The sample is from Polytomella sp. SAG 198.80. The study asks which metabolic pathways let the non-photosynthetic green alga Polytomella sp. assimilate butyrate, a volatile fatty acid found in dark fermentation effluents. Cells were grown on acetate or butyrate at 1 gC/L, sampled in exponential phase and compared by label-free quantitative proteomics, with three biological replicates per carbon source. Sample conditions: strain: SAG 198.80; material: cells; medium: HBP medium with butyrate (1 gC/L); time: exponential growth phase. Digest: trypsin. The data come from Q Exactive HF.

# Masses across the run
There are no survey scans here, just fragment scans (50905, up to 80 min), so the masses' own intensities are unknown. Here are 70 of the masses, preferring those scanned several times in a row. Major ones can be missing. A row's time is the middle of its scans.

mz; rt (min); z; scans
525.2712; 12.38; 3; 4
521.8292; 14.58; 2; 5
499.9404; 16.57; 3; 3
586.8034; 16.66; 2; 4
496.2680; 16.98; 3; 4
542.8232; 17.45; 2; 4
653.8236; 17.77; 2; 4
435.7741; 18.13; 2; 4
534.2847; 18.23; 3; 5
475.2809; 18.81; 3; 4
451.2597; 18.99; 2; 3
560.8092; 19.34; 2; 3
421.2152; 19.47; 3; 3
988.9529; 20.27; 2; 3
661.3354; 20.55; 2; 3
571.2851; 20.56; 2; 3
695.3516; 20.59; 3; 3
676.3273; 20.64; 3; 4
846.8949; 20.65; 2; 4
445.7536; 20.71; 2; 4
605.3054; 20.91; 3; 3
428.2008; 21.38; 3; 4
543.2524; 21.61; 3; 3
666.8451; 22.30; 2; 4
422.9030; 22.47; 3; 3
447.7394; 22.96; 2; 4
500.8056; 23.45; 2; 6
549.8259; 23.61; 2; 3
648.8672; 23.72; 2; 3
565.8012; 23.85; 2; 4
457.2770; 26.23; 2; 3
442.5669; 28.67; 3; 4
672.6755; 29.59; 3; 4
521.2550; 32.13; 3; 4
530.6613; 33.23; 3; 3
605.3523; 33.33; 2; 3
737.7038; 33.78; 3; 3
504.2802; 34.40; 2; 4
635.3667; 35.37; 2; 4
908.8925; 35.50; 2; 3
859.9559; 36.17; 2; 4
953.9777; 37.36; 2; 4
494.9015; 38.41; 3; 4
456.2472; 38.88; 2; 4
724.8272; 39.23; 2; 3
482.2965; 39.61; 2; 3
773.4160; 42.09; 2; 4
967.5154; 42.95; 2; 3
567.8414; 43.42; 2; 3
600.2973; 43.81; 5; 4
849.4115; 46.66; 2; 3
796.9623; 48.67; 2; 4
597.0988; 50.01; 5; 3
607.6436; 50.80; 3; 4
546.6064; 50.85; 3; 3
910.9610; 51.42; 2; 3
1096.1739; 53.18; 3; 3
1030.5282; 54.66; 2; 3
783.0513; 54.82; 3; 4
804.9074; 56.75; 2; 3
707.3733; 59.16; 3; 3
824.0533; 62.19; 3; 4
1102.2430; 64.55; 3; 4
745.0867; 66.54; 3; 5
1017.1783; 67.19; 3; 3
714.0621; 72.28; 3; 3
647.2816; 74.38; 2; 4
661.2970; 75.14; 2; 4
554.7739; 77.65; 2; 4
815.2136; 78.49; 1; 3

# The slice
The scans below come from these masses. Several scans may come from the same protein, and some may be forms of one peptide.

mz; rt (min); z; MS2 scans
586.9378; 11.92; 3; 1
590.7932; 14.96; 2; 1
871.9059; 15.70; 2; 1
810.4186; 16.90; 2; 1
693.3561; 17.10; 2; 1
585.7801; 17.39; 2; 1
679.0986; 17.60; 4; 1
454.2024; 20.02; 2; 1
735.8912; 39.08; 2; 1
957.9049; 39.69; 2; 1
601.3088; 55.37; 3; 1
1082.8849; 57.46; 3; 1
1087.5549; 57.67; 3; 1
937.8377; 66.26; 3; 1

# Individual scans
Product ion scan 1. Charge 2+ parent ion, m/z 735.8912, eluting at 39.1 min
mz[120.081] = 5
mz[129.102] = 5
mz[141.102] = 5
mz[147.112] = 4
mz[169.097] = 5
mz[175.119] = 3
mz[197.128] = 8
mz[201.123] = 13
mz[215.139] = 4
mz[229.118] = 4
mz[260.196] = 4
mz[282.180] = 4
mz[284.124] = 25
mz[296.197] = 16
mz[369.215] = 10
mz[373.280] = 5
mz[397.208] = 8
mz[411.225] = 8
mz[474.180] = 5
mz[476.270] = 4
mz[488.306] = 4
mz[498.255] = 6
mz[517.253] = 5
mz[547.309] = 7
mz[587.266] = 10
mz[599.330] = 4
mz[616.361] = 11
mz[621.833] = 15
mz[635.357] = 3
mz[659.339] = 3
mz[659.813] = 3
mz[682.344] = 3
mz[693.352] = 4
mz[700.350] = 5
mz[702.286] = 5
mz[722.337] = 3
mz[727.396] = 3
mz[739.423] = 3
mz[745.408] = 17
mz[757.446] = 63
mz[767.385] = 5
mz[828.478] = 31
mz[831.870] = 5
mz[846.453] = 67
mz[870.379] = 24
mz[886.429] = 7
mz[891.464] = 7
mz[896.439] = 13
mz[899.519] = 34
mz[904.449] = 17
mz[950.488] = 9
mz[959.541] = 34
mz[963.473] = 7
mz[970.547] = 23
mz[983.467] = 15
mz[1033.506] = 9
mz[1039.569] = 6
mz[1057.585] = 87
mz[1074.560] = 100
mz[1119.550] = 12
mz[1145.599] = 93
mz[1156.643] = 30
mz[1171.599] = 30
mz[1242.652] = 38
Fragment matches: 147.112 y1, 260.196 y2, 373.280 y3, 488.306 y4, 616.361 y5, 745.408 y6, 846.453 y7, 959.541 y8, 1074.560 y9, 1145.599 y10, 1242.652 y11, 621.833 y11²⁺, 229.118 b2, 397.208 b4, 983.467 b9, 129.102 y1-H2O, 599.330 y5-NH3, 727.396 y6-H2O, 201.123 a2, 369.215 a4, 141.102 internal PA-CO, 169.097 internal PA, 197.128 internal IT-H2O, 215.139 internal IT, 282.180 internal LPA, 284.124 internal PAD, 474.180 internal TEQD, 498.255 internal PADIT
Potential peptides:
1. DLPADITEQDLLK | 0.99
Protein: Tetrahydrofolate dehydrogenase/cyclohydrolase (A6XGU7, Polytomella parva)

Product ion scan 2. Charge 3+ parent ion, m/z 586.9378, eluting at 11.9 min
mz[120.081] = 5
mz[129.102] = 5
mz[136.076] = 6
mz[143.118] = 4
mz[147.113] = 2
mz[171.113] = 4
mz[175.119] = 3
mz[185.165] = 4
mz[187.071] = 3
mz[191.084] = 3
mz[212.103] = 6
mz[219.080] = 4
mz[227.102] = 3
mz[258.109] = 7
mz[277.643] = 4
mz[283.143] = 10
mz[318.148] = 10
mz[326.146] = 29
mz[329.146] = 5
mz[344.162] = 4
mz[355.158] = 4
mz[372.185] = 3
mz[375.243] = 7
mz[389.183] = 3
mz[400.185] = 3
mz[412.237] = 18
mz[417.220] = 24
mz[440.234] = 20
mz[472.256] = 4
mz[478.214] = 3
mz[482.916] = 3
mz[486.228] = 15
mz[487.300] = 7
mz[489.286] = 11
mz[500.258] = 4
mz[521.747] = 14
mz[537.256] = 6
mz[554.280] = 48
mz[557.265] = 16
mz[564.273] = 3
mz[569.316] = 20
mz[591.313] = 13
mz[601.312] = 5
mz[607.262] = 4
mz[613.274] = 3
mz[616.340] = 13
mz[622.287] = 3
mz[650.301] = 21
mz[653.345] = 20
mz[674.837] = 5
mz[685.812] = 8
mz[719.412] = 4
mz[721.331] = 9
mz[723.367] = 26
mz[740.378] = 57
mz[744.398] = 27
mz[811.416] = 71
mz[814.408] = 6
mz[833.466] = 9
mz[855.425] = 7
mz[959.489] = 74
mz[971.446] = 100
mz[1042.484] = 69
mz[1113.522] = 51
Fragment matches: 175.119 y1, 417.220 y4, 554.280 y5, 277.643 y5²⁺, 653.345 y6, 740.378 y7, 811.416 y8, 971.446 y9, 486.228 y9²⁺, 1042.484 y10, 521.747 y10²⁺, 1113.522 y11, 557.265 y11²⁺, 650.301 y13²⁺, 685.812 y14²⁺, 721.331 y15²⁺, 171.113 b2, 318.148 b3, 389.183 b4, 537.256 y5-NH3, 613.274 y12-NH3²⁺, 143.118 a2, 187.071 internal GE, 191.084 internal M[+15.9949]A-CO, 219.080 internal M[+15.9949]A, 258.109 internal AGE, 329.146 internal AAGE
Potential peptides:
1. GLM[+15.9949]AAGEAAC[+57.0215]ASVHGANR | 0.99
Protein: Succinate dehydrogenase [ubiquinone] flavoprotein subunit, mitochondrial (PPAR00522_LOCUS1263, A0A7S0UQ10, Polytomella parva)

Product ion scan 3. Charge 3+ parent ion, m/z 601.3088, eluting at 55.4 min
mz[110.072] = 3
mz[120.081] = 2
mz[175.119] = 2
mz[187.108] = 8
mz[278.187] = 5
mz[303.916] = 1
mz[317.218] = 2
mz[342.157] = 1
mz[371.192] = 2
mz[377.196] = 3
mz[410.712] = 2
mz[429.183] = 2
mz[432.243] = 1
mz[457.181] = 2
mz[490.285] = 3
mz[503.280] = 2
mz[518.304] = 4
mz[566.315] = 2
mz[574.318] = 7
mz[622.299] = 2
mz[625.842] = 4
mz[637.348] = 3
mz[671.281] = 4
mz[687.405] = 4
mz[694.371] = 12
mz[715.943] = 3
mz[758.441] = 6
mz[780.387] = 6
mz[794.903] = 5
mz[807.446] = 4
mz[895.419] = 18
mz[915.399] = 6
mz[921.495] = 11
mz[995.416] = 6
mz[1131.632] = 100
Fragment matches: 175.119 y1, 377.196 y3, 490.285 y4, 637.348 y5, 694.371 y6, 807.446 y7, 921.495 y8, 1131.632 y10, 566.315 y10²⁺, 671.281 b6, 187.108 a2, 342.157 internal GFH, 457.181 internal DGFH, 110.072 immonium H, 120.081 immonium F
Potential peptides:
1. DVDGFHPLNLGFLAMR | 0.99
Protein: Tetrahydrofolate dehydrogenase/cyclohydrolase (A6XGU7, Polytomella parva)

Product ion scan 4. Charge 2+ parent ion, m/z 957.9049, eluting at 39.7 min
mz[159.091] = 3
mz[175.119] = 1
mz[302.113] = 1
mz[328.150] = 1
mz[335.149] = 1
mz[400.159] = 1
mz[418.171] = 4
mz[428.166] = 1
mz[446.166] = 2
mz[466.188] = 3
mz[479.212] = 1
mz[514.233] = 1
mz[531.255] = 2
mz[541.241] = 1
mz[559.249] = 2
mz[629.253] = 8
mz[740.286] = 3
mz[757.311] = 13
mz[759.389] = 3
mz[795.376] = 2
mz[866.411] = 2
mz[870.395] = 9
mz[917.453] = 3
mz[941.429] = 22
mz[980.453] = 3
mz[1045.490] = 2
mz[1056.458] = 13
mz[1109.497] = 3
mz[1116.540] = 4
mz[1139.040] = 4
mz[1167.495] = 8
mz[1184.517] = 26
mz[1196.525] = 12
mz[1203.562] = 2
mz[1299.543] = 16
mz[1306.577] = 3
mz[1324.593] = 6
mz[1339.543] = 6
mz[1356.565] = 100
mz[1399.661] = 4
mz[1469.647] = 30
Fragment matches: 175.119 y1, 335.149 y2, 466.188 y3, 629.253 y4, 757.311 y5, 870.395 y6, 941.429 y7, 1056.458 y8, 1184.517 y9, 1299.543 y10, 1356.565 y11, 1469.647 y12, 446.166 b4, 559.249 b5, 740.286 y5-NH3, 1167.495 y9-NH3, 1339.543 y11-NH3, 541.241 b5-H2O, 418.171 a4, 531.255 a5, 302.113 internal DW, 159.091 immonium W
Potential peptides:
1. GSDWLGDQDAIQYMC[+57.0215]R | 0.99
Protein: Succinate dehydrogenase [ubiquinone] flavoprotein subunit, mitochondrial (PPAR00522_LOCUS1263, A0A7S0UQ10, Polytomella parva)
Probably co-isolated: LSYDLQSENAAFEWSR, 2+, precursor 958.44. Ions: 479.212 b4, 795.376 y6, 866.411 y7, 980.453 y8, 1109.497 y9, 1196.525 y10, 1324.593 y11

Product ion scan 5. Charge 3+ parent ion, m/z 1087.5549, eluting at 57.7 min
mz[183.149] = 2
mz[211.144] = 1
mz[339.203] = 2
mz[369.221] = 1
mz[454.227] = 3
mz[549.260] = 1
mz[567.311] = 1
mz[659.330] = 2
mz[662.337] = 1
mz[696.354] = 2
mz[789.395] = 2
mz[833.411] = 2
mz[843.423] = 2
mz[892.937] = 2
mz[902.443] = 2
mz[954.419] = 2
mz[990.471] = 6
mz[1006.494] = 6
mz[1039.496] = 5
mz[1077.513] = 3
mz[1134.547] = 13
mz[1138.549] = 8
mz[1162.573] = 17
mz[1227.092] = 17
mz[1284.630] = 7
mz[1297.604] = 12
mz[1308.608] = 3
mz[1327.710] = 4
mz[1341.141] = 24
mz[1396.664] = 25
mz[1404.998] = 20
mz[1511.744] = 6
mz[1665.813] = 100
Fragment matches: 549.260 y5, 662.337 y6, 1006.494 y9, 1077.513 y10, 1134.547 y11, 1297.604 y12, 1665.813 y16, 833.411 y16²⁺, 1039.496 y19²⁺, 1162.573 y21²⁺, 1227.092 y22²⁺, 1341.141 y24²⁺, 339.203 b4, 892.937 y17-H2O²⁺, 1396.664 y25-NH3²⁺, 789.395 b14-H2O²⁺, 183.149 internal IP-CO, 211.144 internal IP, 454.227 internal PLQD, 567.311 internal PLQDL, 696.354 internal PLQDLE
Potential peptides:
1. AGIPLQDLEFVQFHPTGIYGAGC[+71.0371]LITEGSR | 0.40
Protein: Succinate dehydrogenase [ubiquinone] flavoprotein subunit, mitochondrial (PPAR00522_LOCUS1263, A0A7S0UQ10, Polytomella parva), if the peptide is right

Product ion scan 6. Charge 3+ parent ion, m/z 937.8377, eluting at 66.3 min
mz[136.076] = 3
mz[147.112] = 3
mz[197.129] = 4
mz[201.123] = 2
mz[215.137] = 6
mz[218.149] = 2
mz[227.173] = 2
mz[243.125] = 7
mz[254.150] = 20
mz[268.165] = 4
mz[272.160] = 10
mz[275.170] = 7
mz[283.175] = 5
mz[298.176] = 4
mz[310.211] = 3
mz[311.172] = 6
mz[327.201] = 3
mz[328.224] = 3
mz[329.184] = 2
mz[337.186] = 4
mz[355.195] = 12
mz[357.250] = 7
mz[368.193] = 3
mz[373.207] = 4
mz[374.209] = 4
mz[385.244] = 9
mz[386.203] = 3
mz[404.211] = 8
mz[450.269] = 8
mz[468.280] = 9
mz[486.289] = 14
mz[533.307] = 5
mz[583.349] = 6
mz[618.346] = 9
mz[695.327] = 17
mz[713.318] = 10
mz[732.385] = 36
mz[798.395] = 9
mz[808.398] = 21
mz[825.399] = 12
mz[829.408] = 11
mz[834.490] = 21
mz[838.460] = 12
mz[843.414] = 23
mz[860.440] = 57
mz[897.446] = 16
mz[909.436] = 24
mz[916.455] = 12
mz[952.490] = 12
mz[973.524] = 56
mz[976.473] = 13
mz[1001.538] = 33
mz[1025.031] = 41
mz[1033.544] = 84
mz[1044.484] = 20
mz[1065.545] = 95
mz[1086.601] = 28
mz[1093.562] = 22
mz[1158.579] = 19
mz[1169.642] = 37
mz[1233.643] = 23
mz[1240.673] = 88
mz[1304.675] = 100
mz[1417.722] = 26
Fragment matches: 147.112 y1, 218.149 y2, 275.170 y3, 404.211 y4, 618.346 y6, 732.385 y7, 860.440 y8, 973.524 y9, 1086.601 y10, 1233.643 y11, 1304.675 y12, 1065.545 y21²⁺, 272.160 b3, 385.244 b4, 486.289 b5, 583.349 b6, 201.123 y2-NH3, 386.203 y4-H2O, 843.414 y8-NH3, 1169.642 y11-CH4SO, 1033.544 y21-CH4SO²⁺, 254.150 b3-H2O, 468.280 b5-H2O, 357.250 a4, 197.129 internal PV, 215.137 internal IT, 227.173 internal LI, 298.176 internal TPV, 310.211 internal LIT-H2O, 311.172 internal VPGG, 328.224 internal LIT, 368.193 internal PGGVG, 374.209 internal M[+15.9949]LL
Potential peptides:
1. ASLITPVPGGVGPM[+15.9949]TIAM[+15.9949]LLQNTLEGAK | 0.99
Protein: Tetrahydrofolate dehydrogenase/cyclohydrolase (A6XGU7, Polytomella parva)

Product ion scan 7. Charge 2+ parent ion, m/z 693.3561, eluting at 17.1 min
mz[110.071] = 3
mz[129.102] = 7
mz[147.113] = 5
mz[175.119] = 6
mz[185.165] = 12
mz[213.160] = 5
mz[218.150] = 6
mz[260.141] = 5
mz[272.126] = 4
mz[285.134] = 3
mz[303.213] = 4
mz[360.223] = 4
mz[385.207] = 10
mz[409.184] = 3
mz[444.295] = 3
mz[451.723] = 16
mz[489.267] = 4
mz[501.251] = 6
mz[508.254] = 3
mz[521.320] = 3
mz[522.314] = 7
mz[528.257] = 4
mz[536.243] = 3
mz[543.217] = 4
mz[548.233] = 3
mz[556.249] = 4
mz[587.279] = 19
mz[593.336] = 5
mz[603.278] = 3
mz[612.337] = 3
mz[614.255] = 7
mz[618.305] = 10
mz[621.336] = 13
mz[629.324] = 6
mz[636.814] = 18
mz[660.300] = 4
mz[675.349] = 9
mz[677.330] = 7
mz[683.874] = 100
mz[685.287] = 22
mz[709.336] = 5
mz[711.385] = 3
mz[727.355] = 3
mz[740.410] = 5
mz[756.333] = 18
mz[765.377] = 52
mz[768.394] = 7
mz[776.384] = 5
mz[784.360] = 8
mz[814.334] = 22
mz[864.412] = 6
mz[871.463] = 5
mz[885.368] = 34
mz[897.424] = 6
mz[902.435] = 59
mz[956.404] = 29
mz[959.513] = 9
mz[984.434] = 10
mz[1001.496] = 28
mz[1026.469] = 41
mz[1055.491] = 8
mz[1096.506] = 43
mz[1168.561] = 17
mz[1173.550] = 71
Fragment matches: 147.113 y1, 218.150 y2, 360.223 y4, 489.267 y5, 618.305 y6, 765.377 y7, 902.435 y8, 451.723 y8²⁺, 1001.496 y9, 501.251 y9²⁺, 1173.550 y11, 587.279 y11²⁺, 636.814 y12²⁺, 213.160 b2, 385.207 b4, 621.336 b6, 768.394 b7, 1168.561 b11, 129.102 y1-H2O, 185.165 a2, 593.336 a6, 740.410 a7, 272.126 internal VGD, 285.134 internal HF, 409.184 internal GDVH, 543.217 internal HFEE, 110.071 immonium H
Potential peptides:
1. LVGDVHFEEAAAK | 0.99
Protein: Tetrahydrofolate dehydrogenase/cyclohydrolase (A6XGU7, Polytomella parva)

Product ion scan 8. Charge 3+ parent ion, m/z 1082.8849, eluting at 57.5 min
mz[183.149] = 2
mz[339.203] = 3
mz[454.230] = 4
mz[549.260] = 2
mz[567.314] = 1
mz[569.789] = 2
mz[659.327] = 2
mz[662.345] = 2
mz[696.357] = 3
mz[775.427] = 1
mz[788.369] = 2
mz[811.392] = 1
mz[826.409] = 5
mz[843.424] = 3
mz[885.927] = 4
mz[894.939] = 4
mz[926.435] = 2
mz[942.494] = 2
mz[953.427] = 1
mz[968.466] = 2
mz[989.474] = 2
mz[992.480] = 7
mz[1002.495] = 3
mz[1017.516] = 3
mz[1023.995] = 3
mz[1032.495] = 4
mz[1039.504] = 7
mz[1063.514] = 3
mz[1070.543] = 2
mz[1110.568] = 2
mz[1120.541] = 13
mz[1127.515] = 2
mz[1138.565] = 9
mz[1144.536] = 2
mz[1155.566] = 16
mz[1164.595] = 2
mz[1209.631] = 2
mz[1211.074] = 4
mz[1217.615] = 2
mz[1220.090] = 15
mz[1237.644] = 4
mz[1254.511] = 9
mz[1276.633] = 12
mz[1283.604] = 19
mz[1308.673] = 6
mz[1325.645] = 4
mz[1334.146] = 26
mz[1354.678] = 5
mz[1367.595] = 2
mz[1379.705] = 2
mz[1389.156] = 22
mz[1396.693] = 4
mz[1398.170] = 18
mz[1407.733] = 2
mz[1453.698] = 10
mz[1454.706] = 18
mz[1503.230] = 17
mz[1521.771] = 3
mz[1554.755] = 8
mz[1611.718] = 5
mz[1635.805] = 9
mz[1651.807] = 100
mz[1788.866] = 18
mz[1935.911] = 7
Fragment matches: 549.260 y5, 662.345 y6, 775.427 y7, 992.480 y9, 1063.514 y10, 1120.541 y11, 1283.604 y12, 1396.693 y13, 1453.698 y14, 1554.755 y15, 1651.807 y16, 826.409 y16²⁺, 1788.866 y17, 894.939 y17²⁺, 1935.911 y18, 968.466 y18²⁺, 1032.495 y19²⁺, 1155.566 y21²⁺, 1220.090 y22²⁺, 1276.633 y23²⁺, 1334.146 y24²⁺, 1398.170 y25²⁺, 1454.706 y26²⁺, 1503.230 y27²⁺, 1002.495 y27³⁺, 339.203 b4, 885.927 y17-H2O²⁺, 1023.995 y19-NH3²⁺, 1211.074 y22-H2O²⁺, 1325.645 y24-NH3²⁺, 1389.156 y25-H2O²⁺, 454.230 internal PLQD, 567.314 internal PLQDL, 696.357 internal PLQDLE
Potential peptides:
1. AGIPLQDLEFVQFHPTGIYGAGC[+57.0215]LITEGSR | 0.99
Protein: Succinate dehydrogenase [ubiquinone] flavoprotein subunit, mitochondrial (PPAR00522_LOCUS1263, A0A7S0UQ10, Polytomella parva)

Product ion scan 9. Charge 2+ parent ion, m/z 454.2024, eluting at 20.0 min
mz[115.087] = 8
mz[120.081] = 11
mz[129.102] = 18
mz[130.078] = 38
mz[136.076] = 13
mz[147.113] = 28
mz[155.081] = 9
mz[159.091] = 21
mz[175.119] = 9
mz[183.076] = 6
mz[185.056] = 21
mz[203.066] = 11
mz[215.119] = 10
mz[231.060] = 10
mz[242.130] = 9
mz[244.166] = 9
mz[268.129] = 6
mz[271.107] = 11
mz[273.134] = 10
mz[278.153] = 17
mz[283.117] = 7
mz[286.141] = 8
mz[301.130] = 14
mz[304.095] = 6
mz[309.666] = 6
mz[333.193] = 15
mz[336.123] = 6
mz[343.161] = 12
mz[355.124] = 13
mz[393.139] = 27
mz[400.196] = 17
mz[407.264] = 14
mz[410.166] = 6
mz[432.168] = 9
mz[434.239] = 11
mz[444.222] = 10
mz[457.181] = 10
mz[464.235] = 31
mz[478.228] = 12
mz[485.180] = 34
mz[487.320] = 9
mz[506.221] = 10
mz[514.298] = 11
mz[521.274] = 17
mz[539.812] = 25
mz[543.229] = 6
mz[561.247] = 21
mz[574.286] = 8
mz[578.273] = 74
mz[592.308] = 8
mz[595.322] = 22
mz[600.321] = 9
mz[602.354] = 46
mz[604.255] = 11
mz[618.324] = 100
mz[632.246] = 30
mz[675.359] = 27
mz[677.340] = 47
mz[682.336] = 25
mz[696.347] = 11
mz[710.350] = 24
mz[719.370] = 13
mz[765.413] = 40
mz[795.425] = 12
Fragment matches: 147.113 y1, 278.153 y2, 464.235 y3, 578.273 y4, 677.340 y5, 231.060 b2, 129.102 y1-H2O, 561.247 y4-NH3, 203.066 a2, 400.196 internal VNW, 432.168 internal NWM, 159.091 immonium W
Potential peptides:
1. DDVNWMK | 0.98
Protein: Succinate dehydrogenase [ubiquinone] flavoprotein subunit, mitochondrial (PPAR00522_LOCUS1263, A0A7S0UQ10, Polytomella parva)

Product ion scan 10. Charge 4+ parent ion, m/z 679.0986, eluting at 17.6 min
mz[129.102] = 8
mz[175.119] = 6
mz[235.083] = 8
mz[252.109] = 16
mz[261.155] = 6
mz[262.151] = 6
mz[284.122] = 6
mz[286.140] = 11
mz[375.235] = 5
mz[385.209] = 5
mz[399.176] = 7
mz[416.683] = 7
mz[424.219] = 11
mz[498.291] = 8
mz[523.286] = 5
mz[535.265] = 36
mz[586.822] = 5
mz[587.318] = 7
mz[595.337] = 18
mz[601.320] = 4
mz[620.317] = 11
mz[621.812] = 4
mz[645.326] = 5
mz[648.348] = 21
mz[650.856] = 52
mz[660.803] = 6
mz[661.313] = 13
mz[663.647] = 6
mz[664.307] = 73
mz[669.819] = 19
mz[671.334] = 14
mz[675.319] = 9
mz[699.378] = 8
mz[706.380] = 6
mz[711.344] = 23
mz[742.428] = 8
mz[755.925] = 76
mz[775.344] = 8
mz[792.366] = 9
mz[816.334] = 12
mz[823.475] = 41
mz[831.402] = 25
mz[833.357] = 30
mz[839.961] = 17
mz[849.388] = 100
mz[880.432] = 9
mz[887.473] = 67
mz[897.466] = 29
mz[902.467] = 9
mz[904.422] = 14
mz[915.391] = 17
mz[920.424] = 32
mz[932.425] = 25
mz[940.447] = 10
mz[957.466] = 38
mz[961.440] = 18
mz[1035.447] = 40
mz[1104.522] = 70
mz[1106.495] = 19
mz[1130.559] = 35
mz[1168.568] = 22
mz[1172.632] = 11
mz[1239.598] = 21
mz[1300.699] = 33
Fragment matches: 175.119 y1, 262.151 y2, 375.235 y3, 535.265 y4, 664.307 y5, 792.366 y6, 849.388 y7, 920.424 y8, 1035.447 y9, 1106.495 y10, 286.140 b3, 385.209 b4, 498.291 b5, 1172.632 b11, 586.822 b11²⁺, 1300.699 b12, 650.856 b12²⁺, 699.378 b13²⁺, 755.925 b14²⁺, 839.961 b16²⁺, 775.344 y6-NH3, 416.683 y7-NH3²⁺, 129.102 a2, 284.122 internal PAN[+0.9840], 675.319 internal PNTPHQ
Potential peptides:
1. VGEVLKPNTPHQPLPAN[+0.9840]AGQEC[+57.0215]LSR | 0.99
Protein: Succinate dehydrogenase [ubiquinone] flavoprotein subunit, mitochondrial (PPAR00522_LOCUS1263, A0A7S0UQ10, Polytomella parva)

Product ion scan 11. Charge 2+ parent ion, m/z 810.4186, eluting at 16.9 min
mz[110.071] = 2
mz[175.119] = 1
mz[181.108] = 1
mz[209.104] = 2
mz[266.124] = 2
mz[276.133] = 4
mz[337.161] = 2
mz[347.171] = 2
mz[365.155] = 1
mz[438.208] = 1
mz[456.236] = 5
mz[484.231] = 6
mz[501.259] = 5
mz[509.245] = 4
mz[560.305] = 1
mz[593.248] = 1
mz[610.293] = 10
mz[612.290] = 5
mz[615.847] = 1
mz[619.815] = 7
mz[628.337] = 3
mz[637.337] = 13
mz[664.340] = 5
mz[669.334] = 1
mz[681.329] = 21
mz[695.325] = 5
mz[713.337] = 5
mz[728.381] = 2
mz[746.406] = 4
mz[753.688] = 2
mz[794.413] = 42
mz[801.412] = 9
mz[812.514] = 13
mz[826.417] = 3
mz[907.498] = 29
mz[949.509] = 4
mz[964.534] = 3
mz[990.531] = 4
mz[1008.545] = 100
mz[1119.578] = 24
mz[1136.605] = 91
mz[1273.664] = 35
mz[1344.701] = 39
Fragment matches: 175.119 y1, 509.245 y5, 610.293 y6, 681.329 y7, 794.413 y8, 907.498 y9, 1008.545 y10, 1136.605 y11, 1273.664 y12, 637.337 y12²⁺, 1344.701 y13, 276.133 b2, 347.171 b3, 484.231 b4, 612.290 b5, 713.337 b6, 826.417 b7, 990.531 y10-H2O, 1119.578 y11-NH3, 628.337 y12-H2O²⁺, 664.340 y13-NH3²⁺, 695.325 b6-H2O, 456.236 a4, 801.412 parent-H2O²⁺, 181.108 internal AH-CO, 209.104 internal AH, 266.124 internal HQ, 337.161 internal QAH, 438.208 internal AHQT, 110.071 immonium H
Potential peptides:
1. FQAHQTILATGGYGR | 0.99
Protein: Succinate dehydrogenase [ubiquinone] flavoprotein subunit, mitochondrial (PPAR00522_LOCUS1263, A0A7S0UQ10, Polytomella parva)

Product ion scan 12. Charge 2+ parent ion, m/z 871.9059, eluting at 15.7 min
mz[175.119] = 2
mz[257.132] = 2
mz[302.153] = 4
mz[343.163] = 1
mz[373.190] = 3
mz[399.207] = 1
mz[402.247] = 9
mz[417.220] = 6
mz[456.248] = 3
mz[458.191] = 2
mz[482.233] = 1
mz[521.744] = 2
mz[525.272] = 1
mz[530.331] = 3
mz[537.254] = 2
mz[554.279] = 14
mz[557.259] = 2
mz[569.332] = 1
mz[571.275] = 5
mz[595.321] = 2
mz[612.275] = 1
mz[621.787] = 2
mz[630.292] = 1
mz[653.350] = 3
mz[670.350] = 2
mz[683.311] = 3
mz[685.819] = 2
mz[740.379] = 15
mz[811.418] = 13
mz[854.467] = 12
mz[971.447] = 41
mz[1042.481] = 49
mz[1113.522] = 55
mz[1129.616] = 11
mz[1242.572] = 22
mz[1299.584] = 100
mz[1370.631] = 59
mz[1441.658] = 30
Relative to scan 2, the neutral mass is about 15.99 Da lighter. Recurring here: that scan's y7, y8, y9, y10, y10²⁺, y11, y11²⁺ and y14²⁺. Shifted by that mass: that scan's b3 to 302.153, b4 to 373.190.
Fragment matches: 175.119 y1, 417.220 y4, 554.279 y5, 653.350 y6, 740.379 y7, 811.418 y8, 971.447 y9, 1042.481 y10, 521.744 y10²⁺, 1113.522 y11, 557.259 y11²⁺, 1242.572 y12, 621.787 y12²⁺, 1299.584 y13, 1370.631 y14, 685.819 y14²⁺, 1441.658 y15, 302.153 b3, 373.190 b4, 630.292 b7, 399.207 y4-H2O, 537.254 y5-NH3, 612.275 b7-H2O
Potential peptides:
1. GLMAAGEAAC[+57.0215]ASVHGANR | 0.99
Protein: Succinate dehydrogenase [ubiquinone] flavoprotein subunit, mitochondrial (PPAR00522_LOCUS1263, A0A7S0UQ10, Polytomella parva)

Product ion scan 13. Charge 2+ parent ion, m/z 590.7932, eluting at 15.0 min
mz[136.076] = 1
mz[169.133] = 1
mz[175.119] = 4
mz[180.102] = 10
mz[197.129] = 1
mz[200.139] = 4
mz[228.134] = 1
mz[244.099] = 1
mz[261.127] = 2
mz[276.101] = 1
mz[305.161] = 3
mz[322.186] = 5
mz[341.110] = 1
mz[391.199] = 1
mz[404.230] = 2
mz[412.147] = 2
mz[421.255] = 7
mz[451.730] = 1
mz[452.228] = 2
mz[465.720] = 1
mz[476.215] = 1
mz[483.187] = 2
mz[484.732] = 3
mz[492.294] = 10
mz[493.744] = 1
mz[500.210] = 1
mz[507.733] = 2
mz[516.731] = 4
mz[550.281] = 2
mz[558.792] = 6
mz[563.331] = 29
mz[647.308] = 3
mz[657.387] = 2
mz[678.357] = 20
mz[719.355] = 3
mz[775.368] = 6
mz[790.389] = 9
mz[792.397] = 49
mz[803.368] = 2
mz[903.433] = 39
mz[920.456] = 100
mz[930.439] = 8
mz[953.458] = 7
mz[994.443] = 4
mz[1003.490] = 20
Fragment matches: 175.119 y1, 322.186 y2, 421.255 y3, 492.294 y4, 563.331 y5, 678.357 y6, 792.397 y7, 920.456 y8, 261.127 b2, 305.161 y2-NH3, 404.230 y3-NH3, 775.368 y7-NH3, 903.433 y8-NH3, 451.730 y8-H2O²⁺, 1003.490 y9-CH4SO, 197.129 b2-CH4SO, 558.792 parent-CH4SO²⁺, 276.101 internal M[+15.9949]Q
Potential peptides:
1. IM[+15.9949]QNDAAVFR | 0.99
Protein: Succinate dehydrogenase [ubiquinone] flavoprotein subunit, mitochondrial (PPAR00522_LOCUS1263, A0A7S0UQ10, Polytomella parva)

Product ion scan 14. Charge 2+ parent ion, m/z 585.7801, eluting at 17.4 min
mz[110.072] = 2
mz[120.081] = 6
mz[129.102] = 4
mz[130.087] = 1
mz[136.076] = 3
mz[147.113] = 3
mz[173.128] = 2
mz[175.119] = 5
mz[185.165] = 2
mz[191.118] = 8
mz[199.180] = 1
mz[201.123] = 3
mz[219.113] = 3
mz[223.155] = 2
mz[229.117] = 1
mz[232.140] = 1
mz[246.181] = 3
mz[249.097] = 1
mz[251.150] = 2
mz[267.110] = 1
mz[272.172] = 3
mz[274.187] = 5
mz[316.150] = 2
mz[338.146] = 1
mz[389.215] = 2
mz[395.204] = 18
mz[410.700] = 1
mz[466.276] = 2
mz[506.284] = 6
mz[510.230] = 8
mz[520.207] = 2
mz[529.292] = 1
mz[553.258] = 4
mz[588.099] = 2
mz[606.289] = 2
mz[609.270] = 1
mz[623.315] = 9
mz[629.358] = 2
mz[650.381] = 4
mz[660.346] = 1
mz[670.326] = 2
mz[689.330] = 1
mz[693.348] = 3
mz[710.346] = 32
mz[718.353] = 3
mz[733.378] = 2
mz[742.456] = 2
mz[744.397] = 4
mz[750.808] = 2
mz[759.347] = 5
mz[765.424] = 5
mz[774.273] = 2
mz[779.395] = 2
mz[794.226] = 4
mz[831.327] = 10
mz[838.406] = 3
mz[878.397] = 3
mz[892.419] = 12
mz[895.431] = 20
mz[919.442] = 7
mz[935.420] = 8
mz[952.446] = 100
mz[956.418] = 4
Fragment matches: 175.119 y1, 232.140 y2, 395.204 y3, 510.230 y4, 623.315 y5, 710.346 y6, 838.406 y7, 895.431 y8, 952.446 y9, 219.113 b2, 606.289 y5-NH3, 410.700 y7-H2O²⁺, 878.397 y8-NH3, 935.420 y9-NH3, 191.118 a2, 173.128 internal SL-CO, 201.123 internal SL, 229.117 internal LD, 316.150 internal SLD, 120.081 immonium F, 136.076 immonium Y
Potential peptides:
1. AFGGQSLDYGR | 0.99
Protein: Succinate dehydrogenase [ubiquinone] flavoprotein subunit, mitochondrial (PPAR00522_LOCUS1263, A0A7S0UQ10, Polytomella parva)

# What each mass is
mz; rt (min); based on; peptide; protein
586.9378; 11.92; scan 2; GLM[+15.9949]AAGEAAC[+57.0215]ASVHGANR; Succinate dehydrogenase [ubiquinone] flavoprotein subunit, mitochondrial (A0A7S0UQ10)
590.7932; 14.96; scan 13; IM[+15.9949]QNDAAVFR; Succinate dehydrogenase [ubiquinone] flavoprotein subunit, mitochondrial (A0A7S0UQ10)
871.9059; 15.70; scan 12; GLMAAGEAAC[+57.0215]ASVHGANR; Succinate dehydrogenase [ubiquinone] flavoprotein subunit, mitochondrial (A0A7S0UQ10)
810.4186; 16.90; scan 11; FQAHQTILATGGYGR; Succinate dehydrogenase [ubiquinone] flavoprotein subunit, mitochondrial (A0A7S0UQ10)
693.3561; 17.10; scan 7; LVGDVHFEEAAAK; Tetrahydrofolate dehydrogenase/cyclohydrolase (A6XGU7)
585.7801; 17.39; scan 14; AFGGQSLDYGR; Succinate dehydrogenase [ubiquinone] flavoprotein subunit, mitochondrial (A0A7S0UQ10)
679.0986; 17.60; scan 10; VGEVLKPNTPHQPLPAN[+0.9840]AGQEC[+57.0215]LSR; Succinate dehydrogenase [ubiquinone] flavoprotein subunit, mitochondrial (A0A7S0UQ10)
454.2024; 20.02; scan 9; DDVNWMK; Succinate dehydrogenase [ubiquinone] flavoprotein subunit, mitochondrial (A0A7S0UQ10)
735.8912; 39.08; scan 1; DLPADITEQDLLK; Tetrahydrofolate dehydrogenase/cyclohydrolase (A6XGU7)
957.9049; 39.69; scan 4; GSDWLGDQDAIQYMC[+57.0215]R; Succinate dehydrogenase [ubiquinone] flavoprotein subunit, mitochondrial (A0A7S0UQ10)
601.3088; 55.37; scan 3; DVDGFHPLNLGFLAMR; Tetrahydrofolate dehydrogenase/cyclohydrolase (A6XGU7)
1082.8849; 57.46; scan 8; AGIPLQDLEFVQFHPTGIYGAGC[+57.0215]LITEGSR; Succinate dehydrogenase [ubiquinone] flavoprotein subunit, mitochondrial (A0A7S0UQ10)
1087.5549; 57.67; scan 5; AGIPLQDLEFVQFHPTGIYGAGC[+71.0371]LITEGSR (only a guess); Succinate dehydrogenase [ubiquinone] flavoprotein subunit, mitochondrial (A0A7S0UQ10), if the peptide is right
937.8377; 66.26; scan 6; ASLITPVPGGVGPM[+15.9949]TIAM[+15.9949]LLQNTLEGAK; Tetrahydrofolate dehydrogenase/cyclohydrolase (A6XGU7)

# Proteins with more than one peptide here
- Scans 1, 3, 6 and 7: 4 peptides of Tetrahydrofolate dehydrogenase/cyclohydrolase (A6XGU7, Polytomella parva). These scans cover residues 92-104, 142-157 and 271-311 of its 316 residues.
- Scans 2, 4, 8, 9, 10, 11, 12, 13 and 14: 8 peptides of Succinate dehydrogenase [ubiquinone] flavoprotein subunit, mitochondrial (PPAR00522_LOCUS1263, A0A7S0UQ10, Polytomella parva). These scans cover residues 103-118, 146-156, 222-236, 258-287, 410-427, 447-471, 494-503 and 577-583 of its 623 residues. Scan 5 may belong here too.